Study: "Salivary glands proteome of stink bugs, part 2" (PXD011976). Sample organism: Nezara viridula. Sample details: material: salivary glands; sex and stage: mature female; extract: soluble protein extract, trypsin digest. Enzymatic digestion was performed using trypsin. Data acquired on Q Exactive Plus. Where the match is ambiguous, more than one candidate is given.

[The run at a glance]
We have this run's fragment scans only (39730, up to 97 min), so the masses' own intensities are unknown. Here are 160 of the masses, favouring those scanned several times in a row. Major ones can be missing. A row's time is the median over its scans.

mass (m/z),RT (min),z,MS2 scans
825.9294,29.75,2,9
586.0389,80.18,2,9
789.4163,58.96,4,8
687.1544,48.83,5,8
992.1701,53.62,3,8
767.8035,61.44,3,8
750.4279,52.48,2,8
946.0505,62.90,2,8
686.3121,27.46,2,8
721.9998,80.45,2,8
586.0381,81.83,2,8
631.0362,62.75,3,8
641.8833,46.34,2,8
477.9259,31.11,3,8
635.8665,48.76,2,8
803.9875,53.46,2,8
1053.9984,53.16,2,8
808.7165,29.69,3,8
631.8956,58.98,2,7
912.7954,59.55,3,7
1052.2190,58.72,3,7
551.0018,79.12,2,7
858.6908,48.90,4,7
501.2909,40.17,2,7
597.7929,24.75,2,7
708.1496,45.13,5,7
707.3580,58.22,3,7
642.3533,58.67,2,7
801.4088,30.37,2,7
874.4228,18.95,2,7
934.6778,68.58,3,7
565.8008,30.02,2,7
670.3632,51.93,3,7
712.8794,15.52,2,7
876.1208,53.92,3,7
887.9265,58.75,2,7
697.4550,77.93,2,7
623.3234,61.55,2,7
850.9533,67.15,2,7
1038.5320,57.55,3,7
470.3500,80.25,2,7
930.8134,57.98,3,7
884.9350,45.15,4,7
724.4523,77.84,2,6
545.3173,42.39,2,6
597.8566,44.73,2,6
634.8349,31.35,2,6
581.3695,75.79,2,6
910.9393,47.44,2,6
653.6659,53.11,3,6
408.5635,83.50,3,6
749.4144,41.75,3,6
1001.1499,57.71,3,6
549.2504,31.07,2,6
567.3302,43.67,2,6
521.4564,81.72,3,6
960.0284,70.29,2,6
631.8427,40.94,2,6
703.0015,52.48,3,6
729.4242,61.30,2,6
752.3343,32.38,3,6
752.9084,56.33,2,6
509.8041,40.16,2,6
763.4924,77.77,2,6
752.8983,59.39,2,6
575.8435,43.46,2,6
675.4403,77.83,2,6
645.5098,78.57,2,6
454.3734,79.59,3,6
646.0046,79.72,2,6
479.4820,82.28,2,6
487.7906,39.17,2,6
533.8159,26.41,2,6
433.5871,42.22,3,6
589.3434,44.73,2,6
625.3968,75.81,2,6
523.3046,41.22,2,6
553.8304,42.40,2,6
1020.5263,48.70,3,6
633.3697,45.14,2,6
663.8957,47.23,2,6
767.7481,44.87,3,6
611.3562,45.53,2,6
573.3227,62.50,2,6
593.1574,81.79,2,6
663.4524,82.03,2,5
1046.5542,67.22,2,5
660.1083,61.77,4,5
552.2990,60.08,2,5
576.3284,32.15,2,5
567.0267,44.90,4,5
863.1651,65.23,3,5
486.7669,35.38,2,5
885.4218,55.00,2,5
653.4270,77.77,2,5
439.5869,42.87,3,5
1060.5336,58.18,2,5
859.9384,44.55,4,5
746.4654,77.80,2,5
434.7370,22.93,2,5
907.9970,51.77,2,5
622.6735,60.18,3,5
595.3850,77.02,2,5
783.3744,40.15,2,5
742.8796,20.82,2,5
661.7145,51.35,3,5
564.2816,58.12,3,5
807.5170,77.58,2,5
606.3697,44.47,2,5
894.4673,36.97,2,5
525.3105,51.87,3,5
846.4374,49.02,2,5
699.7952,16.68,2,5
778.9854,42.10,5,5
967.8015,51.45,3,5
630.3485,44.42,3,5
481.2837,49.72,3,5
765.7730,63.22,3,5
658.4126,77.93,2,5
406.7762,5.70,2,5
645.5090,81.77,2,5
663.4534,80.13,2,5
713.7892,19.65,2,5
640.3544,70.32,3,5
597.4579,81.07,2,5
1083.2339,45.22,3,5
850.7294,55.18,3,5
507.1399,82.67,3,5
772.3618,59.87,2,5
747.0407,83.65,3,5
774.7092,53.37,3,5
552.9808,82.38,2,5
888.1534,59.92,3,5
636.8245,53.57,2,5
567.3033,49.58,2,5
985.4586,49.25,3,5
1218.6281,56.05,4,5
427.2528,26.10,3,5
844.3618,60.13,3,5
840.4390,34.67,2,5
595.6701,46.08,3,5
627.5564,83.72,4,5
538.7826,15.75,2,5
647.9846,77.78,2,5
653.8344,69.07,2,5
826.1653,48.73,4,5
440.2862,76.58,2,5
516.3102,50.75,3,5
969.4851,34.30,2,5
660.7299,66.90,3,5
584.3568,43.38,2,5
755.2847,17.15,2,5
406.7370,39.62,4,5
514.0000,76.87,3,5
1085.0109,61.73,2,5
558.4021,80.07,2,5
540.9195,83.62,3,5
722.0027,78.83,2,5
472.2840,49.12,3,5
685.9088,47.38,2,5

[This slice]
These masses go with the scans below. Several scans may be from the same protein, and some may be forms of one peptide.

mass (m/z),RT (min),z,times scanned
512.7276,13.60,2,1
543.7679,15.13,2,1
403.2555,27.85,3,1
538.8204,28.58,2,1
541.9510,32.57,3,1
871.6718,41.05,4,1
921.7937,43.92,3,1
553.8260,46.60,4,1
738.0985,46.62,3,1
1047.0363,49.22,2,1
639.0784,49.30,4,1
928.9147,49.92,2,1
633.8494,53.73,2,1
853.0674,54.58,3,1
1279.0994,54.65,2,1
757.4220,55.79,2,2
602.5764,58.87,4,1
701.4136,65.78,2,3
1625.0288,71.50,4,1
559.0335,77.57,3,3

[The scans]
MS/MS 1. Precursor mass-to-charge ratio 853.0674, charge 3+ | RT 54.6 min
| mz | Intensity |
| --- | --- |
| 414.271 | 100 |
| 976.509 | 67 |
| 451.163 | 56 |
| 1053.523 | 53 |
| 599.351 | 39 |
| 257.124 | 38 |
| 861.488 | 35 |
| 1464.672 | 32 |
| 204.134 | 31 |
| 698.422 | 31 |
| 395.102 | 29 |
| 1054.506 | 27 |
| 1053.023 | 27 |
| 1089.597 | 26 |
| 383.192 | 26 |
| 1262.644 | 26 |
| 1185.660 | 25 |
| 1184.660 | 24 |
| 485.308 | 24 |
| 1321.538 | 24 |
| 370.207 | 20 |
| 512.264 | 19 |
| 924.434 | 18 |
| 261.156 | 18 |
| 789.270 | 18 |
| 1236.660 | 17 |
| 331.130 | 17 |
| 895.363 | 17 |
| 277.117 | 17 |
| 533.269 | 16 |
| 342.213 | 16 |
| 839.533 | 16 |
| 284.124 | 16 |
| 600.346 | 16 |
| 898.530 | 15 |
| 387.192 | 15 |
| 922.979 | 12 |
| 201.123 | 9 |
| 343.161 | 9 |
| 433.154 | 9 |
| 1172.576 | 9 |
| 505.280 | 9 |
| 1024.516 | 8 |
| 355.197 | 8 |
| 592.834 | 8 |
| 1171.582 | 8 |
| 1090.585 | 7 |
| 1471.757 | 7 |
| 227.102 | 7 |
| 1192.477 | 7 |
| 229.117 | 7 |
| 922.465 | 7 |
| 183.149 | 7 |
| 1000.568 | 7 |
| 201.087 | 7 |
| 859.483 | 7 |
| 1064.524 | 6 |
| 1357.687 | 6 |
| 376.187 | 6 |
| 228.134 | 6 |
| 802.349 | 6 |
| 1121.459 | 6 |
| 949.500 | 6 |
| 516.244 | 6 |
ID: AANLYSC[Carbamidomethyl]DPEAEFLDYVNAPIGK 99%
From: Probable hydroxyacid-oxoacid transhydrogenase, mitochondrial (NEZAVI_LOCUS14444, A0A9P0HPE2)
Peaks accounted for: y4 at 414.27, y9 at 976.51, y6 at 599.35, b3 at 257.12, y8 at 861.49, y2 at 204.13, y7 at 698.42, y10 at 1089.60, y5 at 485.31, b12 at 1321.54, b4 at 370.21, y11 at 1236.66, b8 at 895.36, int(EF) at 277.12, b5 at 533.27, a4 at 342.21, int(LD-CO) at 201.12, a5 at 505.28, int(PE) at 227.10, b11 at 1192.48, int(LD) at 229.12, int(EA) at 201.09, int(FLD) at 376.19, int(NL) at 228.13, b10 at 1121.46, b5-NH3 at 516.24

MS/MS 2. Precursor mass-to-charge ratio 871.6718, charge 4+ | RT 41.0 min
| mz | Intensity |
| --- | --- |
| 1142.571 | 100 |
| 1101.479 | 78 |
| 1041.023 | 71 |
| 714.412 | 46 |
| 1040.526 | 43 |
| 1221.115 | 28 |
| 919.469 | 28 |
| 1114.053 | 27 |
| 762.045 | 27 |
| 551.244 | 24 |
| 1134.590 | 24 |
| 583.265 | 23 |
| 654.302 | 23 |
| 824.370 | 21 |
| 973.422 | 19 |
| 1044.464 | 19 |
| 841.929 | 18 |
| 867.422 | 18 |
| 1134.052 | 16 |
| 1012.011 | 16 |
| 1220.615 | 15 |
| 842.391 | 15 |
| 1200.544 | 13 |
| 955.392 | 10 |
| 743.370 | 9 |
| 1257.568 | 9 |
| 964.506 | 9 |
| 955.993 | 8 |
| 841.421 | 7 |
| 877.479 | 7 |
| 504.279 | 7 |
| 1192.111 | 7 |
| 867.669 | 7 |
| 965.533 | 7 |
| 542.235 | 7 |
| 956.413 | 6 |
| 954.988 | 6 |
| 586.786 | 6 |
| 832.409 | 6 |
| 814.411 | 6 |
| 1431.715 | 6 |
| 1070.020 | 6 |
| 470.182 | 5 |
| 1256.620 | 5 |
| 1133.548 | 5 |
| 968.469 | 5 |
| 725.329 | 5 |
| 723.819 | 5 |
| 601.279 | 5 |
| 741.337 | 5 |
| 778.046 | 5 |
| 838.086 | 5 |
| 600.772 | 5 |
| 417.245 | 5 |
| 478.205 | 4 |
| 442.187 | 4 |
ID: SNMHLASTMAGVGFGNAGVHLC[Carbamidomethyl]HGLSYPISGNVK 99%
From: Probable hydroxyacid-oxoacid transhydrogenase, mitochondrial (NEZAVI_LOCUS14444, A0A9P0HPE2)
Peaks accounted for: y22^2 at 1142.57, b11 at 1101.48, y20^2 M+1 at 1041.02, y7 at 714.41, y20^2 at 1040.53, y24^2 M+1 at 1221.12, y17^2 at 919.47, y21^2 at 1114.05, y22^3 at 762.05, b11^2 at 551.24, b5 at 583.27, b6 at 654.30, b8-H2O at 824.37, b9 at 973.42, b10 at 1044.46, prec-NH3^4 at 867.42, y22-NH3^2 at 1134.05, y19^2 at 1012.01, y24^2 at 1220.62, b8 at 842.39, b12 at 1200.54, b13 at 1257.57, y9 at 964.51, y15^2 at 841.42, y8 at 877.48, y5 at 504.28, y23^2 at 1192.11, prec-NH3^4 M+1 at 867.67, b11-H2O^2 at 542.24, y18^2 at 954.99, y15-H2O^2 at 832.41, y13 at 1431.72, b4 at 470.18, y22-H2O^2 at 1133.55, b7 at 741.34, b12^2 at 600.77, y4 at 417.25, b9-H2O^2 at 478.21, a4 at 442.19

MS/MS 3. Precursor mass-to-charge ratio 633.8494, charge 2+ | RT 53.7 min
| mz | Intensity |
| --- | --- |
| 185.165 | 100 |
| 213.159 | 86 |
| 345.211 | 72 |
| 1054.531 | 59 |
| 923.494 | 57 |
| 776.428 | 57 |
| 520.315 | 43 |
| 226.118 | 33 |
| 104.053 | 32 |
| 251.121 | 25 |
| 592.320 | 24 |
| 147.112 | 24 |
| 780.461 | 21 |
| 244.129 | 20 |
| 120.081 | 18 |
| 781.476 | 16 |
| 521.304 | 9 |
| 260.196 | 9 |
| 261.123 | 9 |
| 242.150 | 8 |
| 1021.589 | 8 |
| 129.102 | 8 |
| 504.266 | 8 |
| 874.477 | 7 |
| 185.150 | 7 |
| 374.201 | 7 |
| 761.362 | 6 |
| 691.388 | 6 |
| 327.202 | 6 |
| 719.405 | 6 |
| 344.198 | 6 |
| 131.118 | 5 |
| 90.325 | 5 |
ID: VLMFGFNIPTK 99%
From: PAT complex subunit CCDC47 (NEZAVI_LOCUS14490, A0A9P0HRN0)
Peaks accounted for: a2 at 185.17, b2 at 213.16, y3 at 345.21, y9 at 1054.53, y8 at 923.49, y7 at 776.43, imm(M) at 104.05, y1 at 147.11, imm(F) at 120.08, y1-H2O at 129.10, y3-H2O at 327.20, y6 at 719.41, b3 at 344.20
Apparently also in the isolation window: HLAAQAVLSMLQEVEEK, 3+, precursor 632.67. Ions: y4 at 504.27, b6 at 592.32, b7 at 691.39, y6 at 761.36

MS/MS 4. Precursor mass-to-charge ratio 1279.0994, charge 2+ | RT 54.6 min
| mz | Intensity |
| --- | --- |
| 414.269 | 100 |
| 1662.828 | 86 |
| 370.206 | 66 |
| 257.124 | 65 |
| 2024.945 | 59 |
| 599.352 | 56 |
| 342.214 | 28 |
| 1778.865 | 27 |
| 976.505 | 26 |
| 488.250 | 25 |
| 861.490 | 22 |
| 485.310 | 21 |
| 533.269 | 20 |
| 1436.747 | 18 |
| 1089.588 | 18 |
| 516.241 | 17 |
Same neutral mass as scan 1, at another charge and at about the same time. Shared peaks include scan 1's b4, b5, y4, y5, y6, y8, y9 and y10.
ID: AANLYSC[Carbamidomethyl]DPEAEFLDYVNAPIGK 99%
From: Probable hydroxyacid-oxoacid transhydrogenase, mitochondrial (NEZAVI_LOCUS14444, A0A9P0HPE2)
Peaks accounted for: y4 at 414.27, y15 at 1662.83, b4 at 370.21, b3 at 257.12, y18 at 2024.95, y6 at 599.35, a4 at 342.21, y9 at 976.51, y8 at 861.49, y5 at 485.31, b5 at 533.27, y13 at 1436.75, y10 at 1089.59, b5-NH3 at 516.24

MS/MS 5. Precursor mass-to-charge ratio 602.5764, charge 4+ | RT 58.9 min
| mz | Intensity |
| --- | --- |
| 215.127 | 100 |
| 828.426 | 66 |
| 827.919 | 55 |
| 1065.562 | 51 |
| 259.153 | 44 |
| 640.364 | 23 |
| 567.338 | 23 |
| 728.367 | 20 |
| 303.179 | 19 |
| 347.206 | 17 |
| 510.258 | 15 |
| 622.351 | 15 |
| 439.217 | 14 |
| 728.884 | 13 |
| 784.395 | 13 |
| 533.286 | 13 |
ID: QDLVAIIAQMMKPSQDQIHIK 60%
From: PAT complex subunit CCDC47 (NEZAVI_LOCUS14490, A0A9P0HRN0), if the peptide is right
Peaks accounted for: y14^2 M+1 at 828.43, y14^2 at 827.92, y9 at 1065.56, b6 at 640.36, y12^2 at 728.37, b5-NH3 at 510.26, b6-H2O at 622.35, b4-NH3 at 439.22, y9^2 at 533.29

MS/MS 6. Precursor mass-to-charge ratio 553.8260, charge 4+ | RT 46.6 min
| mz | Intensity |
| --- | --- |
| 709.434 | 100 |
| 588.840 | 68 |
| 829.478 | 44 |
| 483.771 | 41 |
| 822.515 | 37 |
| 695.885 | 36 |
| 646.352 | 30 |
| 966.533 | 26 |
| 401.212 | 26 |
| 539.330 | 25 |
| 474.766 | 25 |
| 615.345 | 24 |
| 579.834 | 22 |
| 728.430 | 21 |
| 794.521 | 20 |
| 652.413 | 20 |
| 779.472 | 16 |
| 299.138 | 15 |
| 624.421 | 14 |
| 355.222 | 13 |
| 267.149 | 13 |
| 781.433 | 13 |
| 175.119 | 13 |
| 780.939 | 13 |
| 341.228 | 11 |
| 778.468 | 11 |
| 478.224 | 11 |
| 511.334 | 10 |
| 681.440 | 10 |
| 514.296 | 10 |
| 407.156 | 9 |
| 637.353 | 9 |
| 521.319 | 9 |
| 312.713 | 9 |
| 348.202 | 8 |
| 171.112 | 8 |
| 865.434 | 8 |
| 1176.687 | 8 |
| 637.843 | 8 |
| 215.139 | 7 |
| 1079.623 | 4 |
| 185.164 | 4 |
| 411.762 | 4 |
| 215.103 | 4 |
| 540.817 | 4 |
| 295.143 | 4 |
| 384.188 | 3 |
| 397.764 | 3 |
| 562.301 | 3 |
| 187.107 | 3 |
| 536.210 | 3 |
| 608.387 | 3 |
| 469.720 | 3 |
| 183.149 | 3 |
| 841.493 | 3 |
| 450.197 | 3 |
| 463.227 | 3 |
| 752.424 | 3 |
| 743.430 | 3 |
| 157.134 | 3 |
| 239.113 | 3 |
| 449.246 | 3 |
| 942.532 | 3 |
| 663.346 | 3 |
ID: ALRPTLGIVDPLHTLTLPER 99%
From: Probable hydroxyacid-oxoacid transhydrogenase, mitochondrial (NEZAVI_LOCUS14444, A0A9P0HPE2)
Peaks accounted for: b7 at 709.43, y10^2 at 588.84, y7 at 829.48, y8^2 at 483.77, b8 at 822.52, y12^2 at 695.89, y11^2 at 646.35, y8 at 966.53, y3 at 401.21, b5 at 539.33, y8-H2O^2 at 474.77, y5 at 615.35, y10-H2O^2 at 579.83, y6 at 728.43, a8 at 794.52, b6 at 652.41, a6 at 624.42, b7^2 at 355.22, y1 at 175.12, y14^2 at 780.94, b3 at 341.23, a5 at 511.33, a7 at 681.44, y4 at 514.30, y11-H2O^2 at 637.35, b5-H2O at 521.32, int(PLH) at 348.20, int(LG) at 171.11, y11-NH3^2 at 637.84, int(TL) at 215.14, y9 at 1079.62, b8^2 at 411.76, int(VD) at 215.10, y3-NH3 at 384.19, int(VD-CO) at 187.11, b16-NH3^2 at 841.49, int(DPLH) at 463.23, y13^2 at 752.42, y13-H2O^2 at 743.43, a2 at 157.13, int(HT) at 239.11

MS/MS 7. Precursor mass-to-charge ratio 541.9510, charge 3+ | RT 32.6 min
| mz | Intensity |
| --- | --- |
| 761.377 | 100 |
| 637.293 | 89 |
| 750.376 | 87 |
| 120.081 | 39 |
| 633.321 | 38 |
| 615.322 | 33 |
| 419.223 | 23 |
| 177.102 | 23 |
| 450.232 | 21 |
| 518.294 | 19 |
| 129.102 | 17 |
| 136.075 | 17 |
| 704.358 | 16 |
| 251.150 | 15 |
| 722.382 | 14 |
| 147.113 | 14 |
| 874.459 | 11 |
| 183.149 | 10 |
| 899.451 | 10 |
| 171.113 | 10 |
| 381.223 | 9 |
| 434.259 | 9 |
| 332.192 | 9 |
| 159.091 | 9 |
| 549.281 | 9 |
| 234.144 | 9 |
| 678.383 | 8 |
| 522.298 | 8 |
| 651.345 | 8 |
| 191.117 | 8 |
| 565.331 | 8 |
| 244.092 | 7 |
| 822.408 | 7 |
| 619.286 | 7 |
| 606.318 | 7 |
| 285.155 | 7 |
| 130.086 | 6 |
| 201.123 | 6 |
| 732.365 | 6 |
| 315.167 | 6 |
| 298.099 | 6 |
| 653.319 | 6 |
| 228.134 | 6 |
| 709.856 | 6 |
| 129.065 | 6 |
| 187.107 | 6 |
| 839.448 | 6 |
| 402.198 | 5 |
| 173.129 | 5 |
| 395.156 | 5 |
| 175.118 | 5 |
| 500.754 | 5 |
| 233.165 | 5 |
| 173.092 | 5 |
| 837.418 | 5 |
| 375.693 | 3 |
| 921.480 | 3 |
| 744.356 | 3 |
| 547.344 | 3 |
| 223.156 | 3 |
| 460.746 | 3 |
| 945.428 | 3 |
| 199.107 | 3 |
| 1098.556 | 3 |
ID: HLEAADLLGADVSNAK 99%
From: Probable hydroxyacid-oxoacid transhydrogenase, mitochondrial (NEZAVI_LOCUS14444, A0A9P0HPE2)
Peaks accounted for: y8 at 761.38, b6 at 637.29, b7 at 750.38, y6 at 633.32, y4 at 419.22, y5 at 518.29, y1-H2O at 129.10, y7 at 704.36, b2 at 251.15, a7 at 722.38, y1 at 147.11, y9 at 874.46, int(LG) at 171.11, y3 at 332.19, int(GAD) at 244.09, b6-H2O at 619.29, y1-NH3 at 130.09, y2-NH3 at 201.12, b7-H2O at 732.37, y3-NH3 at 315.17, int(GA) at 129.07, int(VS) at 187.11, y4-NH3 at 402.20, b7^2 at 375.69, y8-NH3 at 744.36, a2 at 223.16, b9^2 at 460.75

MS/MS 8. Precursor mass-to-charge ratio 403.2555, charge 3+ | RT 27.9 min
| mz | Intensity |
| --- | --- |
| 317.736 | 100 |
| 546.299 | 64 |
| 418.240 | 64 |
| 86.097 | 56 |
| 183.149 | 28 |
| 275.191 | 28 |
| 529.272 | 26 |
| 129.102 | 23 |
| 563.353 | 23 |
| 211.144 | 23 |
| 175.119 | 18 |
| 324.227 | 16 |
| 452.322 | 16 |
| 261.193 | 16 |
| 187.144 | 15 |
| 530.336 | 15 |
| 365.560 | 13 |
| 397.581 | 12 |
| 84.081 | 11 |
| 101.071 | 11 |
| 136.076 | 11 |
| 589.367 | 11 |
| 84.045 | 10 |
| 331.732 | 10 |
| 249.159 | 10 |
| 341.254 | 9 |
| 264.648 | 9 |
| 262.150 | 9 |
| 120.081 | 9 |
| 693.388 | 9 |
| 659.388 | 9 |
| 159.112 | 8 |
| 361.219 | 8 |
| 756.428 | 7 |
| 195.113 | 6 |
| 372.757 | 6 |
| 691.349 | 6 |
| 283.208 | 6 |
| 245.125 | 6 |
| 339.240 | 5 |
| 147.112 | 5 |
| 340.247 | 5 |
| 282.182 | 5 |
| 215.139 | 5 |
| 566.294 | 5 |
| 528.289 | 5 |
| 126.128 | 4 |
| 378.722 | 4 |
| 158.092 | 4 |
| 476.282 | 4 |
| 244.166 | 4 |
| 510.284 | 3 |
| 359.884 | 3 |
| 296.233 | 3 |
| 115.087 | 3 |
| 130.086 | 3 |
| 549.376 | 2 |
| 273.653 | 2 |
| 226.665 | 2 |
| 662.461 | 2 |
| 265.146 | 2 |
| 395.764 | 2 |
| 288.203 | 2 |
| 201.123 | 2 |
ID: no reliable match

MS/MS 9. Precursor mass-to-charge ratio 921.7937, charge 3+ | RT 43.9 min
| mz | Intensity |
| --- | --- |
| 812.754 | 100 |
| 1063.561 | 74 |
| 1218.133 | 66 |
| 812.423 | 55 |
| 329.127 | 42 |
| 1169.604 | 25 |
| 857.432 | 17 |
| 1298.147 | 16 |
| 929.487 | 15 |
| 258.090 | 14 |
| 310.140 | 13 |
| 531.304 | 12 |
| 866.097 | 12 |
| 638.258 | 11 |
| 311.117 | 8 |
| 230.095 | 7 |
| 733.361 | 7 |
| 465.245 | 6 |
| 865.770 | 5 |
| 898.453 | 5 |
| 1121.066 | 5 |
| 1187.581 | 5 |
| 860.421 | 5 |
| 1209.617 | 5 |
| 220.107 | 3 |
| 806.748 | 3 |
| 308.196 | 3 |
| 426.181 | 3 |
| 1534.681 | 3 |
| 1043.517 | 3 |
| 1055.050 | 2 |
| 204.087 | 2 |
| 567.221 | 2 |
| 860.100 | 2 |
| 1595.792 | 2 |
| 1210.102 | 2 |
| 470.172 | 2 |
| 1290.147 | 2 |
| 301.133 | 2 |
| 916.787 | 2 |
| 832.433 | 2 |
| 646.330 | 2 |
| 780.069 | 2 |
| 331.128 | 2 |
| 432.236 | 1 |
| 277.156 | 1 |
ID: APC[Carbamidomethyl]PPDPLLRPAYQGSNPVSDVWAR 99%
From: Probable hydroxyacid-oxoacid transhydrogenase, mitochondrial (NEZAVI_LOCUS14444, A0A9P0HPE2)
Peaks accounted for: y22^3 M+1 at 812.75, y19^2 at 1063.56, y22^2 at 1218.13, y22^3 at 812.42, b3 at 329.13, y21^2 at 1169.60, y23^2 at 1298.15, y8 at 929.49, int(PC[Carbamidomethyl]) at 258.09, int(PPD) at 310.14, y4 at 531.30, y23^3 M+1 at 866.10, b6 at 638.26, b3-H2O at 311.12, int(PC[Carbamidomethyl]-CO) at 230.10, y6 at 733.36, y8^2 at 465.25, y23^3 at 865.77, y20^2 at 1121.07, y11 at 1187.58, y22-NH3^2 at 1209.62, b4 at 426.18, y9 at 1043.52, y19-NH3^2 at 1055.05, int(PC[Carbamidomethyl]PPD) at 567.22, int(C[Carbamidomethyl]PPD) at 470.17, a3 at 301.13, y7 at 832.43, y5 at 646.33, y3 at 432.24

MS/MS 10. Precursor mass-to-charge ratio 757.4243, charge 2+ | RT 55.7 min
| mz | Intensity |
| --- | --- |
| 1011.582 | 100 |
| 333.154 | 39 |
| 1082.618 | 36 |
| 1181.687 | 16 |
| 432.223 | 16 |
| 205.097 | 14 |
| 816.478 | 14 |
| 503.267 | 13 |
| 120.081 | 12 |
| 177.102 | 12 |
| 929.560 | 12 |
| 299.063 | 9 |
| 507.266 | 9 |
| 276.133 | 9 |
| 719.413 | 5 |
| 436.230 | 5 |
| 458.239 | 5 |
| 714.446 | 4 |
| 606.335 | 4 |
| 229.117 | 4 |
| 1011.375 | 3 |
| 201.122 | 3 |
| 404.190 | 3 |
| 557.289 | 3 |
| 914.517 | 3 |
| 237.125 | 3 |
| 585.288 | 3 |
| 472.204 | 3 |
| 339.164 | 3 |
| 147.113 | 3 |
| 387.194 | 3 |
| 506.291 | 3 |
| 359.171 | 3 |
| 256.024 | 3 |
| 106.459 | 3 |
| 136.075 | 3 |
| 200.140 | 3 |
ID: GFQVAPAELEALLR 90%
From: Uncharacterized protein (NEZAVI_LOCUS10363, A0A9P0HGC8)
Peaks accounted for: y9 at 1011.58, b3 at 333.15, y10 at 1082.62, y11 at 1181.69, b4 at 432.22, b2 at 205.10, imm(F) at 120.08, a2 at 177.10, int(FQ) at 276.13, y6 at 714.45, y9^2 at 506.29

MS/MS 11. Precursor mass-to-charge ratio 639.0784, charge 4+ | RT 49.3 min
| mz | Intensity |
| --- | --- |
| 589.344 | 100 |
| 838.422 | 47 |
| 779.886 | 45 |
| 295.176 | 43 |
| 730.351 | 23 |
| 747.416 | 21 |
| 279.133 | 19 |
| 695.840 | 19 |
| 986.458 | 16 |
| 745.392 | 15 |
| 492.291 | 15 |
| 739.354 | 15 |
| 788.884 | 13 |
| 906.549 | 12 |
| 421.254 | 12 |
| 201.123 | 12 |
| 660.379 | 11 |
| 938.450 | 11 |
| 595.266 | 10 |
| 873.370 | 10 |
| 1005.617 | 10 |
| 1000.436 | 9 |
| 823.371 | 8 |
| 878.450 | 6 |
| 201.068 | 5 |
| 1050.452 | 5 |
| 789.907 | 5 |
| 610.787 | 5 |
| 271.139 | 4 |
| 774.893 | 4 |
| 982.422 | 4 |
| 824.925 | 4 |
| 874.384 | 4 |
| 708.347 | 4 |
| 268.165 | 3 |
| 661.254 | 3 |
ID: GYSDEHAIIPHGLSVVMSAPAVFR 99%
From: Probable hydroxyacid-oxoacid transhydrogenase, mitochondrial (NEZAVI_LOCUS14444, A0A9P0HPE2)
Peaks accounted for: y5 at 589.34, b16^2 at 838.42, b15-H2O^2 at 779.89, y5^2 at 295.18, b14-H2O^2 at 730.35, y7 at 747.42, b13^2 at 695.84, b9 at 986.46, y4 at 492.29, b14^2 at 739.35, b15^2 at 788.88, y3 at 421.25, int(LS) at 201.12, y6 at 660.38, b18-H2O^2 at 938.45, b8 at 873.37, y8 at 878.45, b11^2 at 610.79, int(PAV) at 268.17

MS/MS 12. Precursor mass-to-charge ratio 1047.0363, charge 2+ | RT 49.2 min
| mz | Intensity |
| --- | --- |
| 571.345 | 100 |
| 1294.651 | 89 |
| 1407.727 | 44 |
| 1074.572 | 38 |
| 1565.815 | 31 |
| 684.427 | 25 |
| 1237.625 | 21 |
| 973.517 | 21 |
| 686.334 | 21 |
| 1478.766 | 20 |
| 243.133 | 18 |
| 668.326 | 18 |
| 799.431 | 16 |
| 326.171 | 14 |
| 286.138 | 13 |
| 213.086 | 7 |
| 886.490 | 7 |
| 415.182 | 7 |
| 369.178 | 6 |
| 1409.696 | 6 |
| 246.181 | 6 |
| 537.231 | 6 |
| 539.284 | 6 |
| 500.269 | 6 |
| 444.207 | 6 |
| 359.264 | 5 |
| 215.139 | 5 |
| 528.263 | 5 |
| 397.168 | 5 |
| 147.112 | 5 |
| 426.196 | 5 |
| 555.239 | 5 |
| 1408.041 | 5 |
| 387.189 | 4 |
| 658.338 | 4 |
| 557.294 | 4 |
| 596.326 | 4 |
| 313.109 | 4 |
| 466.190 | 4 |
ID: IEN[Deamidated]GLSALGYTSSDIPDLVK 98%
From: Probable hydroxyacid-oxoacid transhydrogenase, mitochondrial (NEZAVI_LOCUS14444, A0A9P0HPE2)
Peaks accounted for: y5 at 571.35, y12 at 1294.65, y13 at 1407.73, y10 at 1074.57, y15 at 1565.82, y6 at 684.43, y11 at 1237.63, y9 at 973.52, b7 at 686.33, y14 at 1478.77, b2 at 243.13, b7-H2O at 668.33, b8 at 799.43, int(DIP) at 326.17, int(N[Deamidated]GL) at 286.14, int(PD) at 213.09, y8 at 886.49, b4 at 415.18, y2 at 246.18, a5 at 500.27, y3 at 359.26, a2 at 215.14, b5 at 528.26, b4-H2O at 397.17, y1 at 147.11, a4 at 387.19, a7 at 658.34

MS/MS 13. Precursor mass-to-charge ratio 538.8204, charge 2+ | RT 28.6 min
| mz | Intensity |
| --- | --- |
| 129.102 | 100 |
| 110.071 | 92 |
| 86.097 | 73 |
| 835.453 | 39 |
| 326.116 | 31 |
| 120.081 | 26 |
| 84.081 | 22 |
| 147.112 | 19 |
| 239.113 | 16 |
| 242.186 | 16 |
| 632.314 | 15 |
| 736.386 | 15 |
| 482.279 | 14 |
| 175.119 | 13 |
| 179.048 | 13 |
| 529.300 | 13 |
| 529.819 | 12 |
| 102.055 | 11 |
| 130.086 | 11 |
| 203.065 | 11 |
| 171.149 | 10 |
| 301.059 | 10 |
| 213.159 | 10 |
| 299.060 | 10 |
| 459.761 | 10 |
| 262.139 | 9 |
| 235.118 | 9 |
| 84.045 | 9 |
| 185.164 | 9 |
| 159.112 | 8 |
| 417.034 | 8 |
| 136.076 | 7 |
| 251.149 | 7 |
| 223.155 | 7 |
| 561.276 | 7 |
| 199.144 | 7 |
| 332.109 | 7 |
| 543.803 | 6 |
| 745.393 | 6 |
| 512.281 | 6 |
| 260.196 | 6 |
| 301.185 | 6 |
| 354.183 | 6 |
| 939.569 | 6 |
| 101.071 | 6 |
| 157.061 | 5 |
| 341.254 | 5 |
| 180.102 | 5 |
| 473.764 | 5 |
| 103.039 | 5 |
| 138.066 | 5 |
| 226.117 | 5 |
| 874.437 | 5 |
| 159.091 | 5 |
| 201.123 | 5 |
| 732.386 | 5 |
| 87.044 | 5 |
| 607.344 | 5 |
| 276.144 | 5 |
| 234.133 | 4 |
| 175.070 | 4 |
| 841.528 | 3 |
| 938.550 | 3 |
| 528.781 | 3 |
ID: LKVEEAFLK 99%
From: PAT complex subunit CCDC47 (NEZAVI_LOCUS14490, A0A9P0HRN0)
Peaks accounted for: y1-H2O at 129.10, imm(L/I) at 86.10, y7 at 835.45, imm(F) at 120.08, imm(K-NH3) at 84.08, y1 at 147.11, b2 at 242.19, y6 at 736.39, y8^2 at 482.28, prec-H2O^2 at 529.82, imm(E) at 102.06, y1-NH3 at 130.09, imm(E-H2O) at 84.05, y2 at 260.20, b3 at 341.25, y8-NH3^2 at 473.76, y5 at 607.34

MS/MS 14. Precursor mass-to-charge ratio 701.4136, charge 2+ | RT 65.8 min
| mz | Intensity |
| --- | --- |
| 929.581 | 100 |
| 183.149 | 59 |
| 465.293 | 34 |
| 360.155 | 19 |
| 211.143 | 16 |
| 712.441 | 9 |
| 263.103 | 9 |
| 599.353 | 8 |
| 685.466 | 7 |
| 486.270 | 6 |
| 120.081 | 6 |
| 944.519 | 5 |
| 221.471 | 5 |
ID: FDPLPFLQILAK 90%
From: Uncharacterized protein (NEZAVI_LOCUS10363, A0A9P0HGC8)
Peaks accounted for: y8 at 929.58, int(PL-CO) at 183.15, y8^2 at 465.29, b3 at 360.16, int(PL) at 211.14, int(PFLQIL) at 712.44, b2 at 263.10, int(PFLQI) at 599.35, y6 at 685.47, int(PFLQ) at 486.27, imm(F) at 120.08

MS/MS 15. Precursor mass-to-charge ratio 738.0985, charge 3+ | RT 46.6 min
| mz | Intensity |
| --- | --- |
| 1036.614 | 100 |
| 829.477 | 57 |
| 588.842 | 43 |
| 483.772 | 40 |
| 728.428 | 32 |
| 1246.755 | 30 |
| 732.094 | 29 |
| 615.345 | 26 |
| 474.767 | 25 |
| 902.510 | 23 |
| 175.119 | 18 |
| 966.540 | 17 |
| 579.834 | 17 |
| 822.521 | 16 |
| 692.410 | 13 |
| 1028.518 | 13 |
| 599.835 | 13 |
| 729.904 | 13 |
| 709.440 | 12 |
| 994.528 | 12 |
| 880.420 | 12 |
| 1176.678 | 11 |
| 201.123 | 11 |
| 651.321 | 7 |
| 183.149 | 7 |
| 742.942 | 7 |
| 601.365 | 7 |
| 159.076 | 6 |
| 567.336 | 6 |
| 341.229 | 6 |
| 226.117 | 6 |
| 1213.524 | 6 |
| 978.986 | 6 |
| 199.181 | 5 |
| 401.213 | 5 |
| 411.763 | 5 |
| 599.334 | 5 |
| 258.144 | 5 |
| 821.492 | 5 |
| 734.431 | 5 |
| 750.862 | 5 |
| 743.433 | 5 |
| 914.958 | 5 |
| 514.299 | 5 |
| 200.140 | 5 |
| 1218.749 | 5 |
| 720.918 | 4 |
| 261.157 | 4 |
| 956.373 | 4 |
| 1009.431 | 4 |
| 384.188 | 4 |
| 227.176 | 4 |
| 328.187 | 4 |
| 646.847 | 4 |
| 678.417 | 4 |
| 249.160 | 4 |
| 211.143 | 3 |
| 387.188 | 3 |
Same neutral mass as scan 6, at another charge and at about the same time. Recurring here: that scan's y3, y4, y5, y6, y7, y8, y8^2 and y10^2.
ID: ALRPTLGIVDPLHTLTLPER 99%
From: Probable hydroxyacid-oxoacid transhydrogenase, mitochondrial (NEZAVI_LOCUS14444, A0A9P0HPE2)
Peaks accounted for: b10 at 1036.61, y7 at 829.48, y10^2 at 588.84, y8^2 at 483.77, y6 at 728.43, b12 at 1246.76, prec-H2O^3 at 732.09, y5 at 615.35, y8-H2O^2 at 474.77, y1 at 175.12, y8 at 966.54, y10-H2O^2 at 579.83, b8 at 822.52, b13^2 at 692.41, b7 at 709.44, y10 at 1176.68, int(PL-CO) at 183.15, b14^2 at 742.94, b11^2 at 567.34, b3 at 341.23, y3 at 401.21, b8^2 at 411.76, b14-NH3^2 at 734.43, y13-H2O^2 at 743.43, y4 at 514.30, y3-NH3 at 384.19, int(IVD) at 328.19, int(PL) at 211.14

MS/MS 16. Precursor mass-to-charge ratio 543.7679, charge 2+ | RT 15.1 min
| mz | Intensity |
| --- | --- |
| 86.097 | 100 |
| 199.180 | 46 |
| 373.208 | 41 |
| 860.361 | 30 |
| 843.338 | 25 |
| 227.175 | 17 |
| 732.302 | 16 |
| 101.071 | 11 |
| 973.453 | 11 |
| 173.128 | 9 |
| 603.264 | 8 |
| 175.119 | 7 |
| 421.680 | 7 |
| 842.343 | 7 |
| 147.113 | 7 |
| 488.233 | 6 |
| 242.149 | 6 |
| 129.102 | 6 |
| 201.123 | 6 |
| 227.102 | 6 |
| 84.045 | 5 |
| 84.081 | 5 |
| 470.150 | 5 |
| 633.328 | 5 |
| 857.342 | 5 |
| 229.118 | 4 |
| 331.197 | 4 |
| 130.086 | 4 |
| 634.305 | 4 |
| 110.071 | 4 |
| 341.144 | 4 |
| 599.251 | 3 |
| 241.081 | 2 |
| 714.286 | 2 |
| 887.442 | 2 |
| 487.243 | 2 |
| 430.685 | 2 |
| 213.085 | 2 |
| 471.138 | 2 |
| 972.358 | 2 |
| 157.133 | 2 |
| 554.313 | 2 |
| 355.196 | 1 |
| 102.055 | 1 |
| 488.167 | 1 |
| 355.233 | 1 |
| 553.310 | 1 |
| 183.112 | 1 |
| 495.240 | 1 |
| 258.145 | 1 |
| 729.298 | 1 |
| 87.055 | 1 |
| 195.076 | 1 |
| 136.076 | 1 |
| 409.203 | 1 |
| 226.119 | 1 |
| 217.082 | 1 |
ID: ILQEDDPEK 99%
From: PAT complex subunit CCDC47 (NEZAVI_LOCUS14490, A0A9P0HRN0)
Peaks accounted for: imm(L/I) at 86.10, a2 at 199.18, y3 at 373.21, y7 at 860.36, y7-NH3 at 843.34, b2 at 227.18, y6 at 732.30, imm(Q) at 101.07, y8 at 973.45, y5 at 603.26, y7-H2O^2 at 421.68, y7-H2O at 842.34, y1 at 147.11, y4 at 488.23, int(LQ) at 242.15, y1-H2O at 129.10, int(PE) at 227.10, imm(E-H2O) at 84.05, imm(K-NH3) at 84.08, y1-NH3 at 130.09, y6-H2O at 714.29, y7^2 at 430.69, int(DP) at 213.09, y3-H2O at 355.20, imm(E) at 102.06, b3 at 355.23, y2-H2O at 258.15

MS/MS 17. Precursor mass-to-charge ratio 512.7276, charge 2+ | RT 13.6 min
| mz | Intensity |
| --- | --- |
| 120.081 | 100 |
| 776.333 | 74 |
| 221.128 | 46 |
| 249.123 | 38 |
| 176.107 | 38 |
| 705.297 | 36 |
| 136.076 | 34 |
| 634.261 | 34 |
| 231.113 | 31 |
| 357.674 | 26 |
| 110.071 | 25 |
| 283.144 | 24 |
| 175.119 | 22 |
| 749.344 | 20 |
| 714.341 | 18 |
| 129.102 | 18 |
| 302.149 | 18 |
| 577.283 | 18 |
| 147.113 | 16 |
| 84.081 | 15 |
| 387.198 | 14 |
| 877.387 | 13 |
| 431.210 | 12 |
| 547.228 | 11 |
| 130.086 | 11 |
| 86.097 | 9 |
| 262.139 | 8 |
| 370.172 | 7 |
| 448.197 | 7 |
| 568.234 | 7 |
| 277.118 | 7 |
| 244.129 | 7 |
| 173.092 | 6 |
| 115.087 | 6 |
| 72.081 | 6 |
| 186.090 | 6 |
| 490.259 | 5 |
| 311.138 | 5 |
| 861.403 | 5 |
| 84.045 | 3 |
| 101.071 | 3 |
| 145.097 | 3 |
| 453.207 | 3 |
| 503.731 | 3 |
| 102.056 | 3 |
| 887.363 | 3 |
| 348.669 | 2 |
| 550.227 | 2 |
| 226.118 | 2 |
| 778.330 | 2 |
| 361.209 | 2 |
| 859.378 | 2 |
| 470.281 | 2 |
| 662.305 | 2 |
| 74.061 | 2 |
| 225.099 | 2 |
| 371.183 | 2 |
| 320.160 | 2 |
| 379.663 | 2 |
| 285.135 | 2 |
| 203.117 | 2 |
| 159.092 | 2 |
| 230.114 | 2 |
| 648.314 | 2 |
ID: FTAASC[Carbamidomethyl]PDR 99%
From: Probable hydroxyacid-oxoacid transhydrogenase, mitochondrial (NEZAVI_LOCUS14444, A0A9P0HPE2)
Peaks accounted for: imm(F) at 120.08, y7 at 776.33, a2 at 221.13, b2 at 249.12, y6 at 705.30, y5 at 634.26, b2-H2O at 231.11, y1 at 175.12, b3-H2O at 302.15, y3 at 387.20, y8 at 877.39, y4 at 547.23, y3-NH3 at 370.17, int(TAA) at 244.13, int(TA) at 173.09, int(TA-CO) at 145.10, int(TAA-H2O) at 226.12, y8-H2O at 859.38, imm(T) at 74.06, b3 at 320.16, y7-H2O^2 at 379.66, int(AAS) at 230.11
Apparently also in the isolation window: YFHSEVDK, 2+, precursor 512.74. Ions: y1 at 147.11, y2 at 262.14, b2 at 311.14, y3 at 361.21, b3 at 448.20, y5 at 577.28, y6 at 714.34, y7 at 861.40

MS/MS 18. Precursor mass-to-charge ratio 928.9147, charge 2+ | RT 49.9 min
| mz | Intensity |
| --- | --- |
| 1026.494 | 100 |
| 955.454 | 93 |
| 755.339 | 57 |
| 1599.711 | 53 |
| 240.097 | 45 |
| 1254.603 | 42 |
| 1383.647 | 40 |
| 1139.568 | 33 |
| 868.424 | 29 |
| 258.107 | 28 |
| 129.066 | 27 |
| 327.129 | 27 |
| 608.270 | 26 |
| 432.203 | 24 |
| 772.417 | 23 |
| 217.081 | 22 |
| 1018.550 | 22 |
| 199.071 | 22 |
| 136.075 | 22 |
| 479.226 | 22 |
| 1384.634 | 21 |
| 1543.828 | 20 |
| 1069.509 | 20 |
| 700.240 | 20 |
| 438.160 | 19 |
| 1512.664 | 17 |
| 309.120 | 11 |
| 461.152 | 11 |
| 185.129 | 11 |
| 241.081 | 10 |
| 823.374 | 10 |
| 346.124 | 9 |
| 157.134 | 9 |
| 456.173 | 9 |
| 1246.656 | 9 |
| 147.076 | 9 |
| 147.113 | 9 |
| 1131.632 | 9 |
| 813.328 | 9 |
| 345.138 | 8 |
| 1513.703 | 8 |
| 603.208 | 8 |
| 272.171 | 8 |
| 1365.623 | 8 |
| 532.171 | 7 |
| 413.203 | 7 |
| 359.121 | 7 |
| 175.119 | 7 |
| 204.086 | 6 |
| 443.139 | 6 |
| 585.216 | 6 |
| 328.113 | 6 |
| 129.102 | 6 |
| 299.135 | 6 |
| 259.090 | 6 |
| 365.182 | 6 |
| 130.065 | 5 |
ID: EQSEEDLASLFENSMK 99%
From: Probable hydroxyacid-oxoacid transhydrogenase, mitochondrial (NEZAVI_LOCUS14444, A0A9P0HPE2)
Peaks accounted for: y9 at 1026.49, y8 at 955.45, y6 at 755.34, y14 at 1599.71, b2-H2O at 240.10, y11 at 1254.60, y12 at 1383.65, y10 at 1139.57, y7 at 868.42, b2 at 258.11, b3-H2O at 327.13, y5 at 608.27, int(SE) at 217.08, int(SE-H2O) at 199.07, y4 at 479.23, b6-H2O at 700.24, y13 at 1512.66, int(SEED) at 461.15, int(LA) at 185.13, b2-NH3 at 241.08, int(SEE) at 346.12, int(LA-CO) at 157.13, b4-H2O at 456.17, y1 at 147.11, b7-H2O at 813.33, b3 at 345.14, y12-H2O at 1365.62, b5-H2O at 585.22, b3-NH3 at 328.11, y1-H2O at 129.10, int(EE) at 259.09, y3 at 365.18

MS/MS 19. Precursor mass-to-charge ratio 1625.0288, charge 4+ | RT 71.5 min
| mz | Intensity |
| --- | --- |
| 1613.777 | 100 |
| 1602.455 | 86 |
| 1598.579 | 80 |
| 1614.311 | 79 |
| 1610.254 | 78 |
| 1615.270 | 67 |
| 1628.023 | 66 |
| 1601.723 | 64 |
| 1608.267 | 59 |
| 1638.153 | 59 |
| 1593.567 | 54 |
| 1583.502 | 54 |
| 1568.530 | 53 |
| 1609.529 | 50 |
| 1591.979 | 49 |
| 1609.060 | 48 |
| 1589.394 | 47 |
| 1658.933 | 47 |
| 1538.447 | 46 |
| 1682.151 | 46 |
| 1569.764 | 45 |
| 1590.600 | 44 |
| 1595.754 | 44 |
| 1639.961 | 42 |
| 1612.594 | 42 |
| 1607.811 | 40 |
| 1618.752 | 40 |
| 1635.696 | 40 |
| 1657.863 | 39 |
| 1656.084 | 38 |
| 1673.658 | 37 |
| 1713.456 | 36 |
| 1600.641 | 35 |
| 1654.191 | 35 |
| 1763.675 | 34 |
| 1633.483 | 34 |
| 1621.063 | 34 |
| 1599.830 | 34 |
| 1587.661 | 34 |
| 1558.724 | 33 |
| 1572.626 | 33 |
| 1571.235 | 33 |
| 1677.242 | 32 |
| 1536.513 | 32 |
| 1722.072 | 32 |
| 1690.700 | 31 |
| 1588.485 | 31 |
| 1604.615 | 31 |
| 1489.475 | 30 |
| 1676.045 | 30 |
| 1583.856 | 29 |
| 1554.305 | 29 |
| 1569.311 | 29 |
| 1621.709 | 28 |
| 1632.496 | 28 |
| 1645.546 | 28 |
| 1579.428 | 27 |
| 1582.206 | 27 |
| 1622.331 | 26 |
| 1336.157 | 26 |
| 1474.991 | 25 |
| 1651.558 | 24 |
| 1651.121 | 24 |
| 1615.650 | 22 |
ID: not identified

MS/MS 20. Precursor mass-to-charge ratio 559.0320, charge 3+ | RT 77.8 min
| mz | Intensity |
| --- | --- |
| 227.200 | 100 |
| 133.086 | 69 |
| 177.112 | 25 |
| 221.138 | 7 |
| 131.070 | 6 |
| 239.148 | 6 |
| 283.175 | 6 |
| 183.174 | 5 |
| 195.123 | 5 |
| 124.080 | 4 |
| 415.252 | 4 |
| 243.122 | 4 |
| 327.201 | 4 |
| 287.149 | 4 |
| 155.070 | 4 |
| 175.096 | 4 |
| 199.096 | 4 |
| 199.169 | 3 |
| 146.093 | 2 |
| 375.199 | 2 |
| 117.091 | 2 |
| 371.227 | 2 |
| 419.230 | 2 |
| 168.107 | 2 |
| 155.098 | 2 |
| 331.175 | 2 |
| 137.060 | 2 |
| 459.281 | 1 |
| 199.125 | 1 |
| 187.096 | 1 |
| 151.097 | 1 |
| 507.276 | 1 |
ID: no peptide assigned

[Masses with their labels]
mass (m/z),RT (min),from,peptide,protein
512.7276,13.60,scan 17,FTAASC[Carbamidomethyl]PDR,"Probable hydroxyacid-oxoacid transhydrogenase, mitochondrial (A0A9P0HPE2)"
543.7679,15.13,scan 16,ILQEDDPEK,PAT complex subunit CCDC47 (A0A9P0HRN0)
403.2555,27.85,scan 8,unlabelled,-
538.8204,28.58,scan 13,LKVEEAFLK,PAT complex subunit CCDC47 (A0A9P0HRN0)
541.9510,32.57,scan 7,HLEAADLLGADVSNAK,"Probable hydroxyacid-oxoacid transhydrogenase, mitochondrial (A0A9P0HPE2)"
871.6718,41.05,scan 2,SNMHLASTMAGVGFGNAGVHLC[Carbamidomethyl]HGLSYPISGNVK,"Probable hydroxyacid-oxoacid transhydrogenase, mitochondrial (A0A9P0HPE2)"
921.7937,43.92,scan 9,APC[Carbamidomethyl]PPDPLLRPAYQGSNPVSDVWAR,"Probable hydroxyacid-oxoacid transhydrogenase, mitochondrial (A0A9P0HPE2)"
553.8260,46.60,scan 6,ALRPTLGIVDPLHTLTLPER,"Probable hydroxyacid-oxoacid transhydrogenase, mitochondrial (A0A9P0HPE2)"
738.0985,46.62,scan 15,ALRPTLGIVDPLHTLTLPER,"Probable hydroxyacid-oxoacid transhydrogenase, mitochondrial (A0A9P0HPE2)"
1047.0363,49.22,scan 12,IEN[Deamidated]GLSALGYTSSDIPDLVK,"Probable hydroxyacid-oxoacid transhydrogenase, mitochondrial (A0A9P0HPE2)"
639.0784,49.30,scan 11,GYSDEHAIIPHGLSVVMSAPAVFR,"Probable hydroxyacid-oxoacid transhydrogenase, mitochondrial (A0A9P0HPE2)"
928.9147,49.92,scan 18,EQSEEDLASLFENSMK,"Probable hydroxyacid-oxoacid transhydrogenase, mitochondrial (A0A9P0HPE2)"
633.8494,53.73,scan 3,VLMFGFNIPTK,PAT complex subunit CCDC47 (A0A9P0HRN0)
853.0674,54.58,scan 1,AANLYSC[Carbamidomethyl]DPEAEFLDYVNAPIGK,"Probable hydroxyacid-oxoacid transhydrogenase, mitochondrial (A0A9P0HPE2)"
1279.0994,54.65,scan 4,AANLYSC[Carbamidomethyl]DPEAEFLDYVNAPIGK,"Probable hydroxyacid-oxoacid transhydrogenase, mitochondrial (A0A9P0HPE2)"
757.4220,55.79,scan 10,GFQVAPAELEALLR,Uncharacterized protein (A0A9P0HGC8)
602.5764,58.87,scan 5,QDLVAIIAQMMKPSQDQIHIK (uncertain),"PAT complex subunit CCDC47 (A0A9P0HRN0), if the peptide is right"
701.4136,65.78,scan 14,FDPLPFLQILAK,Uncharacterized protein (A0A9P0HGC8)
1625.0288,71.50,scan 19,unlabelled,-
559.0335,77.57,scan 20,"probably an ethoxylated polymer, one of a series with steps of C2H4O",-

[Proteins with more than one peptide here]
- Scans 1, 2, 4, 6, 7, 9, 11, 12, 15, 17 and 18: 9 peptides of Probable hydroxyacid-oxoacid transhydrogenase, mitochondrial (NEZAVI_LOCUS14444, A0A9P0HPE2). These scans cover residues 152-174, 219-238, 264-288, 312-345, 351-399, 420-439 and 454-469 of its 471 residues.
- Scans 3, 13 and 16: 3 peptides of PAT complex subunit CCDC47 (NEZAVI_LOCUS14490, A0A9P0HRN0). These scans cover residues 348-358, 401-409 and 434-442 of its 467 residues. Scan 5 may belong here too.
- Scans 10 and 14: 2 peptides of Uncharacterized protein (NEZAVI_LOCUS10363, A0A9P0HGC8). These scans cover residues 272-283 and 448-461 of its 546 residues.